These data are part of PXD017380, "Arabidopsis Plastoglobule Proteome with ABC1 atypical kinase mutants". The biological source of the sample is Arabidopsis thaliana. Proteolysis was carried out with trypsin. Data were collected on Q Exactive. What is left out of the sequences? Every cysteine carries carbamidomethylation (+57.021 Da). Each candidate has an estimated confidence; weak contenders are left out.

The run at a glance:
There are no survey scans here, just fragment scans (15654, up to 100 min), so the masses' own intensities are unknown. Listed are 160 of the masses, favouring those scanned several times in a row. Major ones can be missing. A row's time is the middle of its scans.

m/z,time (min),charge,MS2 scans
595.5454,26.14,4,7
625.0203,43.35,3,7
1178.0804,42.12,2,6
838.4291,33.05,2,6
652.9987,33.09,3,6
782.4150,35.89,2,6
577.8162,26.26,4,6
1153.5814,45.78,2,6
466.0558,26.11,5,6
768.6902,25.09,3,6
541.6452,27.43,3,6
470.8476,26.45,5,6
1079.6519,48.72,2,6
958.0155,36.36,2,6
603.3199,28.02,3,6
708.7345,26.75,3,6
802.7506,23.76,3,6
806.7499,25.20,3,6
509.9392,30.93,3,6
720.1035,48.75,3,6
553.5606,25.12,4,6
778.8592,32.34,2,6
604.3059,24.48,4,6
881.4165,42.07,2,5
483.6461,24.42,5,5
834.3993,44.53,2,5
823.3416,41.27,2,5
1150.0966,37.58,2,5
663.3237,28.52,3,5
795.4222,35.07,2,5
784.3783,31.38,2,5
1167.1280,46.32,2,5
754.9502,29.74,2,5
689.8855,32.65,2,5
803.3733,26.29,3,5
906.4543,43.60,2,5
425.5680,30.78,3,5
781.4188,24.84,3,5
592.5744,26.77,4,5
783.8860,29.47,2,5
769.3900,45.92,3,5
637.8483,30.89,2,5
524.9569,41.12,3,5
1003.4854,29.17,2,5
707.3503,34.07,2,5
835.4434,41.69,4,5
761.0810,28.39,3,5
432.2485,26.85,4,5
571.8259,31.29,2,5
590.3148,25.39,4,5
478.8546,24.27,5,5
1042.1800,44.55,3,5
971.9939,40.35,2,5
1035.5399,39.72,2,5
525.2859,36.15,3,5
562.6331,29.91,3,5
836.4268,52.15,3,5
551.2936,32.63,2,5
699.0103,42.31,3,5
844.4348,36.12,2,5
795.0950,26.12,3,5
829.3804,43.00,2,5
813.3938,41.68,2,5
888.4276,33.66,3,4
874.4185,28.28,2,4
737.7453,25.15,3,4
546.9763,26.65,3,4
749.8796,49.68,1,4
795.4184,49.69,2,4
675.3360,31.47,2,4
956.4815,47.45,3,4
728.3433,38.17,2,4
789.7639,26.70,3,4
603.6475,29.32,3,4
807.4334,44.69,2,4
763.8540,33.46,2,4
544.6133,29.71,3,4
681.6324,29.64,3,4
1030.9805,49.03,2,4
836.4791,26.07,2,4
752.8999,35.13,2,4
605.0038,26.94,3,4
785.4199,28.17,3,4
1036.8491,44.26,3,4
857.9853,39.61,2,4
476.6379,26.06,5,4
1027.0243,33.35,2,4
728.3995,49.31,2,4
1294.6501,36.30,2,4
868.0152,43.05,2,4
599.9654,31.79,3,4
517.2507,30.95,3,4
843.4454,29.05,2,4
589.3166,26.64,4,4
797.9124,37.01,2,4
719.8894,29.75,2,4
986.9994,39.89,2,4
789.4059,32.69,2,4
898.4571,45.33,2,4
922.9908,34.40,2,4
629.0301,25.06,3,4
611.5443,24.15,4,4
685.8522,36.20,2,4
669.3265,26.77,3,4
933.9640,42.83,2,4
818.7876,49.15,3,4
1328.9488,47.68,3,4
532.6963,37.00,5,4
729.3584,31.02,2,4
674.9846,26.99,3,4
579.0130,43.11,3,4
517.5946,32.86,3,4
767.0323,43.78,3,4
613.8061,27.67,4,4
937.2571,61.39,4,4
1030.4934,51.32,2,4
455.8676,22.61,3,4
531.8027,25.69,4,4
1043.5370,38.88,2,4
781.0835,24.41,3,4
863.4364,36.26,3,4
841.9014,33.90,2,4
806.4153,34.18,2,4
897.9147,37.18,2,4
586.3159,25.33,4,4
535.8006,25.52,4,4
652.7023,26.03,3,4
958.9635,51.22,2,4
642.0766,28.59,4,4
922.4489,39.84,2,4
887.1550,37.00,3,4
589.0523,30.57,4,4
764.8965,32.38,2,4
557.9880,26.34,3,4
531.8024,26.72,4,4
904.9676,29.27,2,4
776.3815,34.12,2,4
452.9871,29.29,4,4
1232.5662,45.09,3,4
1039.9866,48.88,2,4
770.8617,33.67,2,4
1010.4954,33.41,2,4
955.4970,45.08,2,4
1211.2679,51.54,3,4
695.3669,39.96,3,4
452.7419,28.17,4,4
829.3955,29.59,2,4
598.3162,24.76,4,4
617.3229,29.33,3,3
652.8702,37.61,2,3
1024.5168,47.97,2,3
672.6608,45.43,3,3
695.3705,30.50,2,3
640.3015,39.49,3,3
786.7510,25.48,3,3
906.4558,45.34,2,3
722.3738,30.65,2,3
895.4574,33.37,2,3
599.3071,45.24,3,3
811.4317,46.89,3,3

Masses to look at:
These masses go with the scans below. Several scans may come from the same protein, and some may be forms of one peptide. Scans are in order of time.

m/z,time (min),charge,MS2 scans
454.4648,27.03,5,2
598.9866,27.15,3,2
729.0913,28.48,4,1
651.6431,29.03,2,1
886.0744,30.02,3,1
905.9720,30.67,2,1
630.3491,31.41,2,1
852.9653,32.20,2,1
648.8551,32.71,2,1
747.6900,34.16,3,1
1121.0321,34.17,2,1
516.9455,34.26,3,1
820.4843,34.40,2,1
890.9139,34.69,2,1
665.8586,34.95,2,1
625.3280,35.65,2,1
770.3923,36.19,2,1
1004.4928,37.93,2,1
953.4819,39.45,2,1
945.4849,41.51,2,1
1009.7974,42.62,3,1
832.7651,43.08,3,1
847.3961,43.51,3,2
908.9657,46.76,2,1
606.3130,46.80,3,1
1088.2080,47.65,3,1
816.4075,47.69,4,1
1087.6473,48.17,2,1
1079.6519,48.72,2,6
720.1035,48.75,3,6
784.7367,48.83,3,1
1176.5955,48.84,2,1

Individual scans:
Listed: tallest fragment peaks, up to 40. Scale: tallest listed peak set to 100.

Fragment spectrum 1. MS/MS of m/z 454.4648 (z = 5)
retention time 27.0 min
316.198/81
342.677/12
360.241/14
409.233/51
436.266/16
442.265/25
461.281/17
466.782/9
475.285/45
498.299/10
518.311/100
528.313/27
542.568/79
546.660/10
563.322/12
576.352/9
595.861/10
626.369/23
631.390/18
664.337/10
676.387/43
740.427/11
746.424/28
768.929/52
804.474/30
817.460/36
Possible peptides: none found

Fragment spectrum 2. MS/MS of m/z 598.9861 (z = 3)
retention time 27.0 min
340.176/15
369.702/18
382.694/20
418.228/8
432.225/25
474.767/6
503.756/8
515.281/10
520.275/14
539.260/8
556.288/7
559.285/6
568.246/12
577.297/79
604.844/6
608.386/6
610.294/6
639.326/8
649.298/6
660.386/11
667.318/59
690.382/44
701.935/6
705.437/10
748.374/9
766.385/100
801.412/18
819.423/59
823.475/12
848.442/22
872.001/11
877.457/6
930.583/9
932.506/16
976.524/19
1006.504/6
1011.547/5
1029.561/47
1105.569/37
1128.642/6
Possible peptides:
1. VGGSTHQVPIEIGSTQGK	99%
Peak identities:
432.225: b9 2+
515.281: y10 2+
520.275: y5
539.260: b6
559.285: y6-H2O
577.297: y6
639.326: a7
667.318: b7
690.382: y7
748.374: b8-H2O
766.385: b8
801.412: y8-H2O
819.423: y8
848.442: y17 2+
932.506: y9
976.524: b10
1011.547: y10-H2O
1029.561: y10
1105.569: b11
1128.642: y11

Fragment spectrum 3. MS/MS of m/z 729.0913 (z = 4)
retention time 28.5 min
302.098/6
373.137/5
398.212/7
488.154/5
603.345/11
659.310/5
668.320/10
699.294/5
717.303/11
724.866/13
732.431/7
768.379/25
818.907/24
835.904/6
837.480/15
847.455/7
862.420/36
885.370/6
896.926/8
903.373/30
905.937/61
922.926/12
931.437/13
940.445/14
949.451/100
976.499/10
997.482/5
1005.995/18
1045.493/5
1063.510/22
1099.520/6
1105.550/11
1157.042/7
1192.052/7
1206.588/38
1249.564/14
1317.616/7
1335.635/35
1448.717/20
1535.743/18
Possible peptides:
1. SAASVDADADLSSSTSLETEEDEKAKEK	99%
Peak identities:
302.098: DAD internal
373.137: DADA internal
659.310: y11-H2O 2+
668.320: y11 2+
699.294: b8-H2O
717.303: b8
724.866: y12 2+
732.431: y6
768.379: y13 2+
818.907: y14 2+
847.455: y7
862.420: y15 2+
885.370: b10-H2O
896.926: y16-H2O 2+
903.373: b10
905.937: y16 2+
940.445: y17-H2O 2+
949.451: y17 2+
976.499: y8
997.482: y18-NH3 2+
1005.995: y18 2+
1063.510: y19 2+
1105.550: y9
1192.052: y22 2+
1206.588: y10
1249.564: y23 2+
1317.616: y11-H2O
1335.635: y11
1448.717: y12
1535.743: y13

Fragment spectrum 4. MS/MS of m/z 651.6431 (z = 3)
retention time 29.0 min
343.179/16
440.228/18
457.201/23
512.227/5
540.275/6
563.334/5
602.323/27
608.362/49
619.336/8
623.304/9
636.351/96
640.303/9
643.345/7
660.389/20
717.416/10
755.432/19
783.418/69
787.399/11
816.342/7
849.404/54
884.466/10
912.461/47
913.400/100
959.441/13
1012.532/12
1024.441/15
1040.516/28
Possible peptides:
1. REGPPVFEQPEM(ox)TYEK	95%
Peak identities:
343.179: b3
440.228: b4
457.201: y7 2+
512.227: y8-H2O 2+
540.275: y4
623.304: y5-CH4SO
636.351: b6
783.418: b7
816.342: y6
849.404: y7-CH4SO
884.466: a8
912.461: b8
913.400: y7
1012.532: a9
1024.441: y8-NH3
1040.516: b9

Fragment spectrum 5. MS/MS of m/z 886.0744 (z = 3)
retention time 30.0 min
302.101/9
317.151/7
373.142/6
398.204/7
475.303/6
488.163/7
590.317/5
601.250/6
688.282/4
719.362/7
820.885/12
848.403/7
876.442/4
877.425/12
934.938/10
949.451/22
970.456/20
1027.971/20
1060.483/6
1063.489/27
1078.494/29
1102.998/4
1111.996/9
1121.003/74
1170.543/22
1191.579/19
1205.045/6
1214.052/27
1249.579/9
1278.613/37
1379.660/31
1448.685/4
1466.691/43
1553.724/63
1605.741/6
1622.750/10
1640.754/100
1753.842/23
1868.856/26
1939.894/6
Relative to scan 3, the neutral mass is about 257.13 Da lighter. Shifted by that mass: that scan's y7 to 590.317 (y5 here), y8 to 719.362 (y6 here), y9 to 848.403 (y7 here), y10 to 949.451 (y8 here), y11 to 1078.494 (y9 here).
Possible peptides:
1. SAASVDADADLSSSTSLETEEDEKAK	99%
Peak identities:
302.101: DAD internal
398.204: b5-H2O
590.317: y5
719.362: y6
820.885: y15 2+
848.403: y7
877.425: y16 2+
934.938: y17 2+
949.451: y8
970.456: y18 2+
1027.971: y19 2+
1060.483: y9-H2O
1063.489: y20 2+
1078.494: y9
1111.996: y21-H2O 2+
1121.003: y21 2+
1170.543: y22 2+
1191.579: y10
1205.045: y23-H2O 2+
1214.052: y23 2+
1249.579: y24 2+
1278.613: y11
1379.660: y12
1448.685: y13-H2O
1466.691: y13
1553.724: y14
1622.750: y15-H2O
1640.754: y15
1753.842: y16
1868.856: y17
1939.894: y18

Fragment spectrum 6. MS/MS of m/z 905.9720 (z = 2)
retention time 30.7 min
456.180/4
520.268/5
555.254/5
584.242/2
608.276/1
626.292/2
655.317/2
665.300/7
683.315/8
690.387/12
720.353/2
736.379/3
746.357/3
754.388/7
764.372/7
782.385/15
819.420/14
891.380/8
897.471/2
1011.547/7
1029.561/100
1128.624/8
Possible peptides:
1. VGGSTH(ox)QVPIEIGSTQGK	35%
Peak identities:
520.268: y5
555.254: b6
655.317: a7
665.300: b7-H2O
683.315: b7
690.387: y7
754.388: a8
764.372: b8-H2O
782.385: b8
819.420: y8
897.471: parent-NH3 2+
1011.547: y10-H2O
1029.561: y10
1128.624: y11

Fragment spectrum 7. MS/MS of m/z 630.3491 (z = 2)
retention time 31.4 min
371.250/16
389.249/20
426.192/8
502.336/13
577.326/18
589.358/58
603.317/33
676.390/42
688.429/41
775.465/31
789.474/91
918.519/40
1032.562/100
Possible peptides:
1. LNNETVSIELK	99%
Peak identities:
589.358: y5
688.429: y6
789.474: y7
918.519: y8
1032.562: y9

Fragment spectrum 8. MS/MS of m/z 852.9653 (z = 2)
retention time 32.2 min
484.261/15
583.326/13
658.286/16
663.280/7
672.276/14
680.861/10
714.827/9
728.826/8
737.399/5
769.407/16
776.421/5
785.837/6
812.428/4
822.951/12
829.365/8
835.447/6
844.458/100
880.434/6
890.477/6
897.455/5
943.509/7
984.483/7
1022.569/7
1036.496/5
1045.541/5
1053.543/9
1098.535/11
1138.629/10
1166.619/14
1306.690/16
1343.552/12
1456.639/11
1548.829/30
Possible peptides:
1. RIEYSLQYIHGIGR	99%
Peak identities:
680.861: b11 2+
737.399: b12 2+
844.458: parent-NH3 2+
890.477: b7
943.509: y8
1036.496: b8-NH3
1053.543: b8
1138.629: a9
1166.619: b9
1306.690: y11
1548.829: y13

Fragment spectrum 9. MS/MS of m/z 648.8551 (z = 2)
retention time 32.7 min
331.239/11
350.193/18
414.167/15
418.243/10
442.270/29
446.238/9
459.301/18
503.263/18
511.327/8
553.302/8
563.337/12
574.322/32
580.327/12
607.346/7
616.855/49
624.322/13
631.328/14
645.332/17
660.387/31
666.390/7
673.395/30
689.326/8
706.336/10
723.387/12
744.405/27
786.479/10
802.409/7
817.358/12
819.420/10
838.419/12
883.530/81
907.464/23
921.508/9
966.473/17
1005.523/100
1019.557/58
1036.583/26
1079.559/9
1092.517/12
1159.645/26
Possible peptides:
1. M(ox)IH(ox)PIVDQLAK	75%
Peak identities:
331.239: y3
442.270: y8 2+
459.301: y4
553.302: PIVDQ internal
574.322: y5
616.855: parent-CH4SO 2+
624.322: b5
666.390: PIVDQL internal
673.395: y6
723.387: b6
786.479: y7
838.419: b7
883.530: y8
966.473: b8
1019.557: y9-NH3
1036.583: y9
1079.559: b9

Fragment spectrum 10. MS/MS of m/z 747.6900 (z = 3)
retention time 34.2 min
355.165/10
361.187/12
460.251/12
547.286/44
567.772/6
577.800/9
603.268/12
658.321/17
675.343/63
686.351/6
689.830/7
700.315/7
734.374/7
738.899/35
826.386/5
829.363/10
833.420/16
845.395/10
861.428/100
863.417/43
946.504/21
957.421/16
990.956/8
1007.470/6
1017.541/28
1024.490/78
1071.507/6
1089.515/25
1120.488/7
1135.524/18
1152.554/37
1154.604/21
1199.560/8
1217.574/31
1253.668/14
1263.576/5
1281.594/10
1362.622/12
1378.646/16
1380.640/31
Possible peptides:
1. FITKDEEPEQYWQSVGER	99%
Peak identities:
355.165: PEQ internal
361.187: y3
460.251: y4
547.286: y5
567.772: y9-H2O 2+
658.321: y6-NH3
675.343: y6
689.830: y11 2+
734.374: b6
861.428: y7
863.417: b7
990.956: y16 2+
1007.470: y8-NH3
1024.490: y8
1071.507: b9-H2O
1089.515: b9
1135.524: y9-NH3
1152.554: y9
1199.560: b10-H2O
1217.574: b10
1263.576: y10-H2O
1281.594: y10
1362.622: b11-H2O
1378.646: y11
1380.640: b11
Likely co-fragmented peptide: QIVHALFAEVPDR (2+, m/z 747.91): y6 686.351, y7 833.420, y8 946.504, y9 1017.541, y10 1154.604, y11 1253.668

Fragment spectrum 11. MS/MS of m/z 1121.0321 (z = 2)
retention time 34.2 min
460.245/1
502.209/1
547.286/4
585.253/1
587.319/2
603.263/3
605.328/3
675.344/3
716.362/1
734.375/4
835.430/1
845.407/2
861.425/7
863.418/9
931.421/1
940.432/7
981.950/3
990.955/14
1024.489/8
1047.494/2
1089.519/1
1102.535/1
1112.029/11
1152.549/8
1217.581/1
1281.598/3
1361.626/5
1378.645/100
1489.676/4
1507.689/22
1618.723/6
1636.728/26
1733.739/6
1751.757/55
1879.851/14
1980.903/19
Same neutral mass as scan 10, at another charge and at about the same time. Recurring here: that scan's y5, y6, y7, y8, y9, y10, y11 and y16 2+.
Possible peptides:
1. FITKDEEPEQYWQSVGER	99%
Peak identities:
547.286: y5
587.319: b5-H2O
605.328: b5
675.344: y6
716.362: b6-H2O
734.375: b6
845.407: b7-H2O
861.425: y7
863.418: b7
931.421: y15-H2O 2+
940.432: y15 2+
981.950: y16-H2O 2+
990.955: y16 2+
1024.489: y8
1047.494: y17 2+
1089.519: b9
1112.029: parent-H2O 2+
1152.549: y9
1217.581: b10
1281.598: y10
1361.626: y11-NH3
1378.645: y11
1489.676: y12-H2O
1507.689: y12
1618.723: y13-H2O
1636.728: y13
1733.739: y14-H2O
1751.757: y14
1879.851: y15
1980.903: y16

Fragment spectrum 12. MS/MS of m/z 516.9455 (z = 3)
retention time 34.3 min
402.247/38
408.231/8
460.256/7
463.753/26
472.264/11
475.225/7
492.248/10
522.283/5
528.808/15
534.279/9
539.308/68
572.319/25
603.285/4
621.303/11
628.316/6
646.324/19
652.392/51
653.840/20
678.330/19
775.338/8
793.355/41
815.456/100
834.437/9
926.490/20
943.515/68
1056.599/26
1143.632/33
Possible peptides:
1. IEYSLQYIHGIGR	99%
Peak identities:
402.247: y4
408.231: y7 2+
472.264: y8 2+
475.225: b4-H2O
492.248: YSLQ internal
522.283: y5-NH3
528.808: y9 2+
539.308: y5
572.319: y10 2+
652.392: y6
815.456: y7
926.490: y8-NH3
943.515: y8
1056.599: y9
1143.632: y10

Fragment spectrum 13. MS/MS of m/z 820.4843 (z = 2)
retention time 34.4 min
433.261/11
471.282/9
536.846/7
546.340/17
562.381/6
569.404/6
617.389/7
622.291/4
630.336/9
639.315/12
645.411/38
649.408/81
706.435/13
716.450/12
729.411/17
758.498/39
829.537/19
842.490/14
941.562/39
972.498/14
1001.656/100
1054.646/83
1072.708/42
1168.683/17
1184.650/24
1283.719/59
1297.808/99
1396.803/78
Possible peptides:
1. DINPQAPVHVLVIPK	99%
Peak identities:
433.261: PVHV internal
536.846: y10 2+
546.340: PVHVL internal
569.404: y5
622.291: b6-NH3
630.336: PQAPVH internal
639.315: b6
645.411: PVHVLV internal
649.408: y12 2+
706.435: y13 2+
972.498: b9
1001.656: y9
1184.650: b11
1283.719: b12
1297.808: y12
1396.803: b13

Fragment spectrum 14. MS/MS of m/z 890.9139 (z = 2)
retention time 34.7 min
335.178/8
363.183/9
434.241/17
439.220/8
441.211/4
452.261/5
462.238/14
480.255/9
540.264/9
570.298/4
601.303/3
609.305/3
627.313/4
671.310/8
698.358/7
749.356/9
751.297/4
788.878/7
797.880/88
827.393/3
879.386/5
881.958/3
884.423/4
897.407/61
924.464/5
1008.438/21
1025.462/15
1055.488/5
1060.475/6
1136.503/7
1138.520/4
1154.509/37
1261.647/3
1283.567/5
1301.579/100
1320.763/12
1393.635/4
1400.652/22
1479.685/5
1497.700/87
Possible peptides:
1. EGPPVFEQPEMTYEK	99%
Peak identities:
439.220: y3
462.238: b5-H2O
480.255: b5
540.264: y4
570.298: PPVFE internal
601.303: PVFEQ internal
609.305: b6-H2O
627.313: b6
671.310: y5
698.358: PPVFEQ internal
749.356: y12 2+
751.297: PEMTYE internal
788.878: y13-H2O 2+
797.880: y13 2+
879.386: y7-H2O
884.423: b8
897.407: y7
1008.438: y8-NH3
1025.462: y8
1136.503: y9-H2O
1154.509: y9
1283.567: y10-H2O
1301.579: y10
1400.652: y11
1479.685: y12-H2O
1497.700: y12

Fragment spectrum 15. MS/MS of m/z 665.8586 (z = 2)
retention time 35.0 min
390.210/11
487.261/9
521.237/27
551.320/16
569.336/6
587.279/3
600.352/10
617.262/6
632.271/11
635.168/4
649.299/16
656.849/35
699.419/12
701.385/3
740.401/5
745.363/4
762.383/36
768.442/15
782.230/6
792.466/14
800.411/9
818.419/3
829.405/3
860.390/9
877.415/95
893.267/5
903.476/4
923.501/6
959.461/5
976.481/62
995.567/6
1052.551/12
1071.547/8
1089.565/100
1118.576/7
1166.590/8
Possible peptides:
1. QILVDLQMENK	99%
Peak identities:
521.237: y4
551.320: b5-H2O
569.336: b5
632.271: y5-NH3
649.299: y5
656.849: parent-H2O 2+
745.363: y6-NH3
762.383: y6
792.466: b7-H2O
860.390: y7-NH3
877.415: y7
923.501: b8-H2O
959.461: y8-NH3
976.481: y8
1052.551: b9-H2O
1071.547: y9-H2O
1089.565: y9
1166.590: b10-H2O

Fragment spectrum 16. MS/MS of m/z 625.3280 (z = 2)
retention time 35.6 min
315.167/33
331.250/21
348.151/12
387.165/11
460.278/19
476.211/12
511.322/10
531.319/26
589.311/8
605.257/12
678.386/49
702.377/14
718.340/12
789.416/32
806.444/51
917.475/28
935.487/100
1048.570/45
Possible peptides:
1. NSLEQFAEIAK	99%
Peak identities:
315.167: b3
460.278: y4
531.319: y5
678.386: y6
789.416: y7-NH3
806.444: y7
917.475: y8-H2O
935.487: y8
1048.570: y9

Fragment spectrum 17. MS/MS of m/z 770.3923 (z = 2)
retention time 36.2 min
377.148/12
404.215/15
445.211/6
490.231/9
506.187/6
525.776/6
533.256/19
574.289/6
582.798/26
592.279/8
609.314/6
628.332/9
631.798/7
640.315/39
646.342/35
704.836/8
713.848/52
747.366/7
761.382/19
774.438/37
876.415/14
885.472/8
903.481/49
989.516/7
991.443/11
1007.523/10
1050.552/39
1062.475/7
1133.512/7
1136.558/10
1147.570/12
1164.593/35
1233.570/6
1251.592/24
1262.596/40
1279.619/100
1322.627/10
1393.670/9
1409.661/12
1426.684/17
Possible peptides:
1. LFDNFEKLEDAAK	99%
Peak identities:
377.148: FDN internal
404.215: y4
490.231: b4
506.187: DNFE internal
525.776: y9 2+
533.256: y5
574.289: y10-NH3 2+
582.798: y10 2+
628.332: y6-H2O
631.798: y11-NH3 2+
640.315: y11 2+
646.342: y6
704.836: y12-H2O 2+
713.848: y12 2+
761.382: parent-H2O 2+
774.438: y7
885.472: y8-H2O
903.481: y8
989.516: b8-H2O
1007.523: b8
1050.552: y9
1136.558: b9
1147.570: y10-NH3
1164.593: y10
1251.592: b10
1262.596: y11-NH3
1279.619: y11
1322.627: b11
1393.670: b12
1409.661: y12-NH3
1426.684: y12

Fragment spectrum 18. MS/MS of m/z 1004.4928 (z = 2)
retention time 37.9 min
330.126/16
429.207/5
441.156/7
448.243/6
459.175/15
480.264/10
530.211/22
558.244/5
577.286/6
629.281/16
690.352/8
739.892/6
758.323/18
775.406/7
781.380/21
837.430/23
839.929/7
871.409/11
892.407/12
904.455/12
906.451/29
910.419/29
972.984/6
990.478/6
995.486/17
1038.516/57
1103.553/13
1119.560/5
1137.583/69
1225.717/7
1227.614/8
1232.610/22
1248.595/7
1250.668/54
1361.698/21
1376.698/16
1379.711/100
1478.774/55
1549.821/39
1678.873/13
Possible peptides:
1. AEEEAVEIVKEGFETAEK	99%
Peak identities:
330.126: b3
448.243: y4
459.175: b4
530.211: b5
577.286: y5
629.281: b6
690.352: y12 2+
739.892: y13 2+
758.323: b7
775.406: y14 2+
781.380: y7
839.929: y15 2+
871.409: b8
892.407: y8-H2O
904.455: y16 2+
910.419: y8
995.486: parent-H2O 2+
1038.516: y9
1119.560: y10-H2O
1137.583: y10
1227.614: b11
1250.668: y11
1361.698: y12-H2O
1379.711: y12
1478.774: y13
1549.821: y14
1678.873: y15

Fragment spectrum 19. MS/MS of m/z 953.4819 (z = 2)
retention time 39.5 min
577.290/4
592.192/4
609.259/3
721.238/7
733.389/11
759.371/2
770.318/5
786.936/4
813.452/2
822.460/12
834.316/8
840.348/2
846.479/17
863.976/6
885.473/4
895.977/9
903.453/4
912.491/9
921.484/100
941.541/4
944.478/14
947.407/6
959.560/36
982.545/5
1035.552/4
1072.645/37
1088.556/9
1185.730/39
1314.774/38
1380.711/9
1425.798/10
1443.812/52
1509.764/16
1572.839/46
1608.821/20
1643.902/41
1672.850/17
Possible peptides:
1. DM(ox)AEEELIILRDEVSK	99%
Peak identities:
577.290: y5
592.192: b5
721.238: b6
733.389: y6
786.936: y13 2+
813.452: y14-H2O 2+
822.460: y14 2+
834.316: b7
846.479: y7
863.976: y15-CH4SO 2+
895.977: y15 2+
921.484: parent-CH4SO 2+
941.541: y8-H2O
944.478: parent-H2O 2+
947.407: b8
959.560: y8
1072.645: y9
1185.730: y10
1314.774: y11
1380.711: b12-CH4SO
1425.798: y12-H2O
1443.812: y12
1509.764: b13-CH4SO
1572.839: y13
1608.821: b14-CH4SO
1643.902: y14
1672.850: b14

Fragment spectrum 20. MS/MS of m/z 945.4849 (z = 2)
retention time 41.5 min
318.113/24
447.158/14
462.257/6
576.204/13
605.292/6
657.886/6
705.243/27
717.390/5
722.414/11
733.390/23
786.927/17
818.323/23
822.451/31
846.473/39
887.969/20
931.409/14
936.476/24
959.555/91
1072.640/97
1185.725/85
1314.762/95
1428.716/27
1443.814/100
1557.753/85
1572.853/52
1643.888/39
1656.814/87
Against scan 19, this peptide measures about 15.99 Da lighter. Recurring here: scan 19's y9, y10, y11, y12, y13, y13 2+, y14 and y14 2+. Shifted by that mass, divided by the ion's charge: that scan's b5 to 576.204, b6 to 705.243, b7 to 818.323, b8 to 931.409, y15 2+ to 887.969.
Possible peptides:
1. DMAEEELIILRDEVSK	99%
Peak identities:
318.113: b3
447.158: b4
462.257: y4
576.204: b5
657.886: y11 2+
705.243: b6
722.414: y12 2+
733.390: y6
786.927: y13 2+
818.323: b7
822.451: y14 2+
846.473: y7
887.969: y15 2+
931.409: b8
936.476: parent-H2O 2+
959.555: y8
1072.640: y9
1185.725: y10
1314.762: y11
1428.716: b12
1443.814: y12
1557.753: b13
1572.853: y13
1643.888: y14
1656.814: b14

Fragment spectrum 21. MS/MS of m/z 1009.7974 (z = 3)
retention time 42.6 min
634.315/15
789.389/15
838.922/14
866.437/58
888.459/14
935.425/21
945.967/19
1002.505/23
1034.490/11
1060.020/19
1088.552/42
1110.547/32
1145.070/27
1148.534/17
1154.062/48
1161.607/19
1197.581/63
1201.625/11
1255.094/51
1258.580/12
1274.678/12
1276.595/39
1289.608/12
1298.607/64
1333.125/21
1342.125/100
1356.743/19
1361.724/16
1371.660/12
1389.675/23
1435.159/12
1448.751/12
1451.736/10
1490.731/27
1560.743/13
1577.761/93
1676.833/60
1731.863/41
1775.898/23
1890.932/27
Possible peptides:
1. ASGESSDSSTDLDVVSTIQNVWDKSEDR	99%
Peak identities:
634.315: y5
789.389: y13 2+
838.922: y14 2+
888.459: y15 2+
935.425: y7
945.967: y16 2+
1002.505: y17 2+
1034.490: y8
1060.020: y18 2+
1110.547: y19 2+
1148.534: y9
1154.062: y20 2+
1197.581: y21 2+
1255.094: y22 2+
1258.580: y10-H2O
1276.595: y10
1289.608: y23-H2O 2+
1298.607: y23 2+
1333.125: y24-H2O 2+
1342.125: y24 2+
1371.660: y11-H2O
1389.675: y11
1435.159: y26 2+
1490.731: y12
1560.743: y13-NH3
1577.761: y13
1676.833: y14
1775.898: y15
1890.932: y16

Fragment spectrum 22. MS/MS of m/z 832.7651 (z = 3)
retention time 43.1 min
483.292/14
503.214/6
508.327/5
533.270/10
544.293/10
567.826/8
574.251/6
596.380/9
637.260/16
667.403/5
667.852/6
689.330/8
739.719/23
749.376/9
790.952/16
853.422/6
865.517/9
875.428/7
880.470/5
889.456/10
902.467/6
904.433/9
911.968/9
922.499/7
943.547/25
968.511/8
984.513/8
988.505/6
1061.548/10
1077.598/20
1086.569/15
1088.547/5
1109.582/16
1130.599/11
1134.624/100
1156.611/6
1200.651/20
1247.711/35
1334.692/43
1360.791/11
Possible peptides:
1. NAFDLLAM(ox)EDLIGPDTLNYVKK	90%
Peak identities:
865.517: y7
911.968: y16 2+
968.511: y17 2+
1077.598: y9
1134.624: y10
1247.711: y11
1360.791: y12

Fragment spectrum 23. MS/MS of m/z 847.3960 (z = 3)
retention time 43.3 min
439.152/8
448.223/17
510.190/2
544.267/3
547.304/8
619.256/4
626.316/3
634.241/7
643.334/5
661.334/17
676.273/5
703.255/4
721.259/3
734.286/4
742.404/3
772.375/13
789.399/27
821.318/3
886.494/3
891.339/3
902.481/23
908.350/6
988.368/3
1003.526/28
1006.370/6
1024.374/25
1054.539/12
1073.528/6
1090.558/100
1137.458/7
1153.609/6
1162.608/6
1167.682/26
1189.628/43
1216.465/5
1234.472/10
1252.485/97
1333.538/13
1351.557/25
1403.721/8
Relative to scan 21, this peptide measures about 487.20 Da lighter. Shifted by that mass: scan 21's y7 to 448.223 (y3 here), y9 to 661.334 (y5 here), y10 to 789.399 (y6 here), y11 to 902.481 (y7 here), y12 to 1003.526 (y8 here).
Possible peptides:
1. ASGESSDSSTDLDVVSTIQNVWDK	99%
Peak identities:
448.223: y3
634.241: b7
661.334: y5
703.255: b8-H2O
721.259: b8
772.375: y6-NH3
789.399: y6
891.339: b10-H2O
902.481: y7
1003.526: y8
1006.370: b11-H2O
1024.374: b11
1073.528: y9-NH3
1090.558: y9
1137.458: b12
1189.628: y10
1234.472: b13-H2O
1252.485: b13
1333.538: b14-H2O
1351.557: b14
1403.721: y12

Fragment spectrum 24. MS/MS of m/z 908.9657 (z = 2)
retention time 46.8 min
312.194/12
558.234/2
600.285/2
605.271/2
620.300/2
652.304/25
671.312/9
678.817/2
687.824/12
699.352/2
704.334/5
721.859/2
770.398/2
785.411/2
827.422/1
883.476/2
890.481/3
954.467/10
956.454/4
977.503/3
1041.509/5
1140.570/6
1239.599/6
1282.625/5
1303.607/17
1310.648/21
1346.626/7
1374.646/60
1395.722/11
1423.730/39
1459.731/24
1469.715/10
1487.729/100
Possible peptides:
1. M(ox)SLEQVLHSFDALPLT	90%
Peak identities:
312.194: y3-H2O
605.271: b5
652.304: b11 2+
678.817: b12-H2O 2+
687.824: b12 2+
704.334: b6
890.481: b8-CH4SO
954.467: b8
1041.509: b9
1303.607: b11
1310.648: b12-CH4SO
1374.646: b12
1423.730: b13-CH4SO
1459.731: a13
1469.715: b13-H2O
1487.729: b13

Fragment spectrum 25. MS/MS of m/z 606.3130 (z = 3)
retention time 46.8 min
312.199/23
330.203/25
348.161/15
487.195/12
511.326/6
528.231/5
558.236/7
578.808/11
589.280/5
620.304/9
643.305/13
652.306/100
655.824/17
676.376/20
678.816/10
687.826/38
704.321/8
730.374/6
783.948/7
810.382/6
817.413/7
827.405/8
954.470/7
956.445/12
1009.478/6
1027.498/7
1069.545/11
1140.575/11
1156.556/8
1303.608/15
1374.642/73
Same neutral mass as scan 24, at another charge and at about the same time. Shared peaks include that scan's b6, b8, b11, b11 2+, b12 and b12 2+.
Possible peptides:
1. M(ox)SLEQVLHSFDALPLT	90%
Peak identities:
330.203: y3
348.161: b3
487.195: HSFD internal
643.305: b11-H2O 2+
652.306: b11 2+
678.816: b12-H2O 2+
687.826: b12 2+
704.321: b6
817.413: b7
954.470: b8
1303.608: b11
1374.642: b12

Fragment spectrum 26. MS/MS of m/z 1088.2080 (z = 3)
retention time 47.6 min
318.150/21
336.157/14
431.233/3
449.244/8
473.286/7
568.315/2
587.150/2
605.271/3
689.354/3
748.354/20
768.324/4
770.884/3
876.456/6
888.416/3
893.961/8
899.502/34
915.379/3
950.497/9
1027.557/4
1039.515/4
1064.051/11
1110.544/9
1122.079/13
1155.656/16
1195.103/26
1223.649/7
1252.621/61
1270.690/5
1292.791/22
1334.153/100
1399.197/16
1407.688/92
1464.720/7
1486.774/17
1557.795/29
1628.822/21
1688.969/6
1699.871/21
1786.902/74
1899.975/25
Possible peptides:
1. STFLFYDFDNLISAAASEDKQPLTDLANR	99%
Peak identities:
318.150: b3-H2O
336.157: b3
431.233: b4-H2O
449.244: b4
473.286: y4
689.354: y6
770.884: y14-NH3 2+
893.961: y17 2+
899.502: y8
950.497: y18 2+
1027.557: y9
1064.051: y20 2+
1155.656: y10
1195.103: y22 2+
1252.621: y23 2+
1270.690: y11
1334.153: y24 2+
1407.688: y25 2+
1486.774: y13
1557.795: y14
1628.822: y15
1699.871: y16
1786.902: y17
1899.975: y18

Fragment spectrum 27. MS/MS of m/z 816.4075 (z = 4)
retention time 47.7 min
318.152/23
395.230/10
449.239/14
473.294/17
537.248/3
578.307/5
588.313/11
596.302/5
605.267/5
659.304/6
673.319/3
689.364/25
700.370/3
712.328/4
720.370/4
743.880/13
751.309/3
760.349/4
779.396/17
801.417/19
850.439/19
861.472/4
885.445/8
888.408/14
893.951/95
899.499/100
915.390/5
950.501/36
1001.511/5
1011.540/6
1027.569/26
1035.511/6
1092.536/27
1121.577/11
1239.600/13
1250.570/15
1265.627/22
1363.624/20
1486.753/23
The same neutral mass as scan 26, at another charge and at about the same time. Recurring here: that scan's b4, y4, y6, y8, y9, y13, y17 2+ and y18 2+.
Possible peptides:
1. STFLFYDFDNLISAAASEDKQPLTDLANR	90%
Peak identities:
318.152: b3-H2O
449.239: b4
473.294: y4
578.307: b5-H2O
588.313: y5
596.302: b5
689.364: y6
700.370: y12 2+
743.880: y13 2+
779.396: y14 2+
850.439: y16 2+
885.445: y17-NH3 2+
893.951: y17 2+
899.499: y8
950.501: y18 2+
1027.569: y9
1121.577: y21 2+
1363.624: b11
1486.753: y13

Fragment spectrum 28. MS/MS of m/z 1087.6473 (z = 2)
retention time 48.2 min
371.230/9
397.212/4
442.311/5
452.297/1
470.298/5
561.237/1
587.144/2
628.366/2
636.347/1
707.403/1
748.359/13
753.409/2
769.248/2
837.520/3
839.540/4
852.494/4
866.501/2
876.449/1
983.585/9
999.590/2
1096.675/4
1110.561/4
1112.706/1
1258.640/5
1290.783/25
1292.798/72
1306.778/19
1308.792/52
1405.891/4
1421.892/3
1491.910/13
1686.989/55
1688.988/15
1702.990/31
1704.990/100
Possible peptides:
1. IVTGVPDAIP(ox)VIGSPLVELLR	40%
Peak identities:
371.230: b4
397.212: PDAI internal
470.298: b5
753.409: b8
839.540: y7
866.501: b9
983.585: y9
1096.675: y10
1290.783: y12-H2O
1308.792: y12
1421.892: y13
1686.989: y16-H2O
1704.990: y16

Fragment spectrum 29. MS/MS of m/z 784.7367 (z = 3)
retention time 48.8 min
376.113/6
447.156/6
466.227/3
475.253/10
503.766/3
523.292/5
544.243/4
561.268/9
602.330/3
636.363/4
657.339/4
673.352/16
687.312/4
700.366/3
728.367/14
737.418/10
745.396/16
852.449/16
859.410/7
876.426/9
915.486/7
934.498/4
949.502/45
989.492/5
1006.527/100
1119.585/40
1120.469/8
Possible peptides:
1. NAFDLLAMEDLIGPDTLNYVK	99%
Peak identities:
447.156: AMED internal
475.253: y8 2+
503.766: y9 2+
523.292: y4
544.243: b5-NH3
561.268: b5
636.363: y5
728.367: b7-NH3
737.418: y6
745.396: b7
852.449: y7
859.410: b8-NH3
876.426: b8
949.502: y8
989.492: y9-NH3
1006.527: y9
1119.585: y10

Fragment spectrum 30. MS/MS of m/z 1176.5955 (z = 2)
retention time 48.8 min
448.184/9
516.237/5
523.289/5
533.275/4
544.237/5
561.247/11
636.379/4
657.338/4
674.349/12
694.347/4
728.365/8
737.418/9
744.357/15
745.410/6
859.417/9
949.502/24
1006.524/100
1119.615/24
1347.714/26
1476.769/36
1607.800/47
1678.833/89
The same neutral mass as scan 29, at another charge and at about the same time. Recurring here: scan 29's y4, y5, y6, y8 and y9.
Possible peptides:
1. NAFDLLAMEDLIGPDTLNYVK	99%
Peak identities:
448.184: b4
523.289: y4
544.237: b5-NH3
636.379: y5
674.349: b6
728.365: b7-NH3
737.418: y6
859.417: b8-NH3
949.502: y8
1006.524: y9
1119.615: y10
1347.714: y12
1476.769: y13
1607.800: y14
1678.833: y15

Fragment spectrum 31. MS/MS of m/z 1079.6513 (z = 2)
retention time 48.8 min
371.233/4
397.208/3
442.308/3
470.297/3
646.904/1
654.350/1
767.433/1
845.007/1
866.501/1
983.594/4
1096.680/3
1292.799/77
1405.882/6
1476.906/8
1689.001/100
Possible peptides:
1. IVTGVPDAIPVIGSPLVELLR	90%
Peak identities:
371.233: b4
397.208: PDAI internal
470.297: b5
646.904: y12 2+
845.007: y16 2+
866.501: b9
983.594: y9
1096.680: y10
1292.799: y12
1405.882: y13
1476.906: y14
1689.001: y16

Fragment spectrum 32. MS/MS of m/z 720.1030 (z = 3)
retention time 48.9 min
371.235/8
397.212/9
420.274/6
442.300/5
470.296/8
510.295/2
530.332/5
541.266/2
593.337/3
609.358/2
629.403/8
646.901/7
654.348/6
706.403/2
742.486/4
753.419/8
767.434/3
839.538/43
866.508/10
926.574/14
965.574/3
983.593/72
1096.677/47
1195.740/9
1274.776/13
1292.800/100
Same neutral mass as scan 31, at another charge and at about the same time. Recurring here: that scan's b4, b5, b9, y9, y10, y12 and y12 2+.
Possible peptides:
1. IVTGVPDAIPVIGSPLVELLR	99%
Peak identities:
371.235: b4
397.212: PDAI internal
420.274: y7 2+
470.296: b5
530.332: y4
593.337: PDAIPV internal
629.403: y5
646.901: y12 2+
742.486: y6
753.419: b8
839.538: y7
866.508: b9
926.574: y8
965.574: y9-H2O
983.593: y9
1096.677: y10
1195.740: y11
1274.776: y12-H2O
1292.800: y12

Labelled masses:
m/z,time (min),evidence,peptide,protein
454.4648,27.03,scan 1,unlabelled,-
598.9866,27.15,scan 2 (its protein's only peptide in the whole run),VGGSTHQVPIEIGSTQGK,rps7-A (rests on one peptide)
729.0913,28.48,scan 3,SAASVDADADLSSSTSLETEEDEKAKEK,FTRA2
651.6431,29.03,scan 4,REGPPVFEQPEM(ox)TYEK,RCA
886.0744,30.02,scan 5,SAASVDADADLSSSTSLETEEDEKAK,FTRA2
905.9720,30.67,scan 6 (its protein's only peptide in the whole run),VGGSTH(ox)QVPIEIGSTQGK (only a guess),"rps7-A, if the peptide is right (rests on one peptide)"
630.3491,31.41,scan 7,LNNETVSIELK,SMD1B (or a close relative)
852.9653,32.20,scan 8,RIEYSLQYIHGIGR,RPS13
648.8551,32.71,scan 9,M(ox)IH(ox)PIVDQLAK (uncertain),"At3g15360, if the peptide is right"
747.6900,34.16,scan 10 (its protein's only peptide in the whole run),FITKDEEPEQYWQSVGER,Expressed protein (Q9SJ31) (rests on one peptide)
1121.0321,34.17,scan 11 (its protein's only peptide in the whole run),FITKDEEPEQYWQSVGER,Expressed protein (Q9SJ31) (rests on one peptide)
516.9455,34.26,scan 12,IEYSLQYIHGIGR,RPS13
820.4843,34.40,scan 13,DINPQAPVHVLVIPK,F28K20.9
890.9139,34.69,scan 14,EGPPVFEQPEMTYEK,RCA
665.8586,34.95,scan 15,QILVDLQMENK,RPS13
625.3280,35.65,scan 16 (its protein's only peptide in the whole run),NSLEQFAEIAK,Coenzyme Q-binding protein COQ10 START domain-containing protein (A0A5S9XPB8) (rests on one peptide)
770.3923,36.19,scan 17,LFDNFEKLEDAAK,PNSL3
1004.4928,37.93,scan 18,AEEEAVEIVKEGFETAEK,YCF37 (A0A178VUP0)
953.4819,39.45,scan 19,DM(ox)AEEELIILRDEVSK,RPS13
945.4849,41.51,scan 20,DMAEEELIILRDEVSK,RPS13
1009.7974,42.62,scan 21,ASGESSDSSTDLDVVSTIQNVWDKSEDR,CURT1C
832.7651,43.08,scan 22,NAFDLLAM(ox)EDLIGPDTLNYVKK,PNSL3
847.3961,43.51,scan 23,ASGESSDSSTDLDVVSTIQNVWDK,CURT1C
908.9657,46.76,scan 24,M(ox)SLEQVLHSFDALPLT,PPD2
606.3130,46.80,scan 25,M(ox)SLEQVLHSFDALPLT,PPD2
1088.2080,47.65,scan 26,STFLFYDFDNLISAAASEDKQPLTDLANR,PNSL3
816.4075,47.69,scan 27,STFLFYDFDNLISAAASEDKQPLTDLANR,PNSL3
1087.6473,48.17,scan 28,IVTGVPDAIP(ox)VIGSPLVELLR (only a guess),"petB, if the peptide is right"
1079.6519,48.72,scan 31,IVTGVPDAIPVIGSPLVELLR,petB
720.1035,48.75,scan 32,IVTGVPDAIPVIGSPLVELLR,petB
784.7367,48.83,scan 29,NAFDLLAMEDLIGPDTLNYVK,PNSL3
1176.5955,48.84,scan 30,NAFDLLAMEDLIGPDTLNYVK,PNSL3

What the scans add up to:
- Scans 3 and 5: 2 peptides of Ferredoxin-thioredoxin reductase subunit A2, chloroplastic (FTRA2, Q8LBP6). These scans cover residues 78-105 of its 184 residues.
- Scans 4 and 14: 2 peptides of Ribulose bisphosphate carboxylase/oxygenase activase, chloroplastic (RCA, P10896). These scans cover residues 377-392 of its 474 residues.
- Scans 8, 12, 15, 19 and 20: 4 peptides of Small ribosomal subunit protein uS13c (RPS13, P42732). These scans cover residues 60-73, 78-88 and 92-107 of its 169 residues.
- Scans 17, 22, 26, 27, 29 and 30: 4 peptides of Photosynthetic NDH subunit of lumenal location 3, chloroplastic (PNSL3, Q9SGH4). These scans cover residues 126-147 and 153-194 of its 220 residues.
- Scans 21 and 23: 2 peptides of Protein CURVATURE THYLAKOID 1C, chloroplastic (CURT1C, Q9M812). These scans cover residues 56-83 of its 156 residues.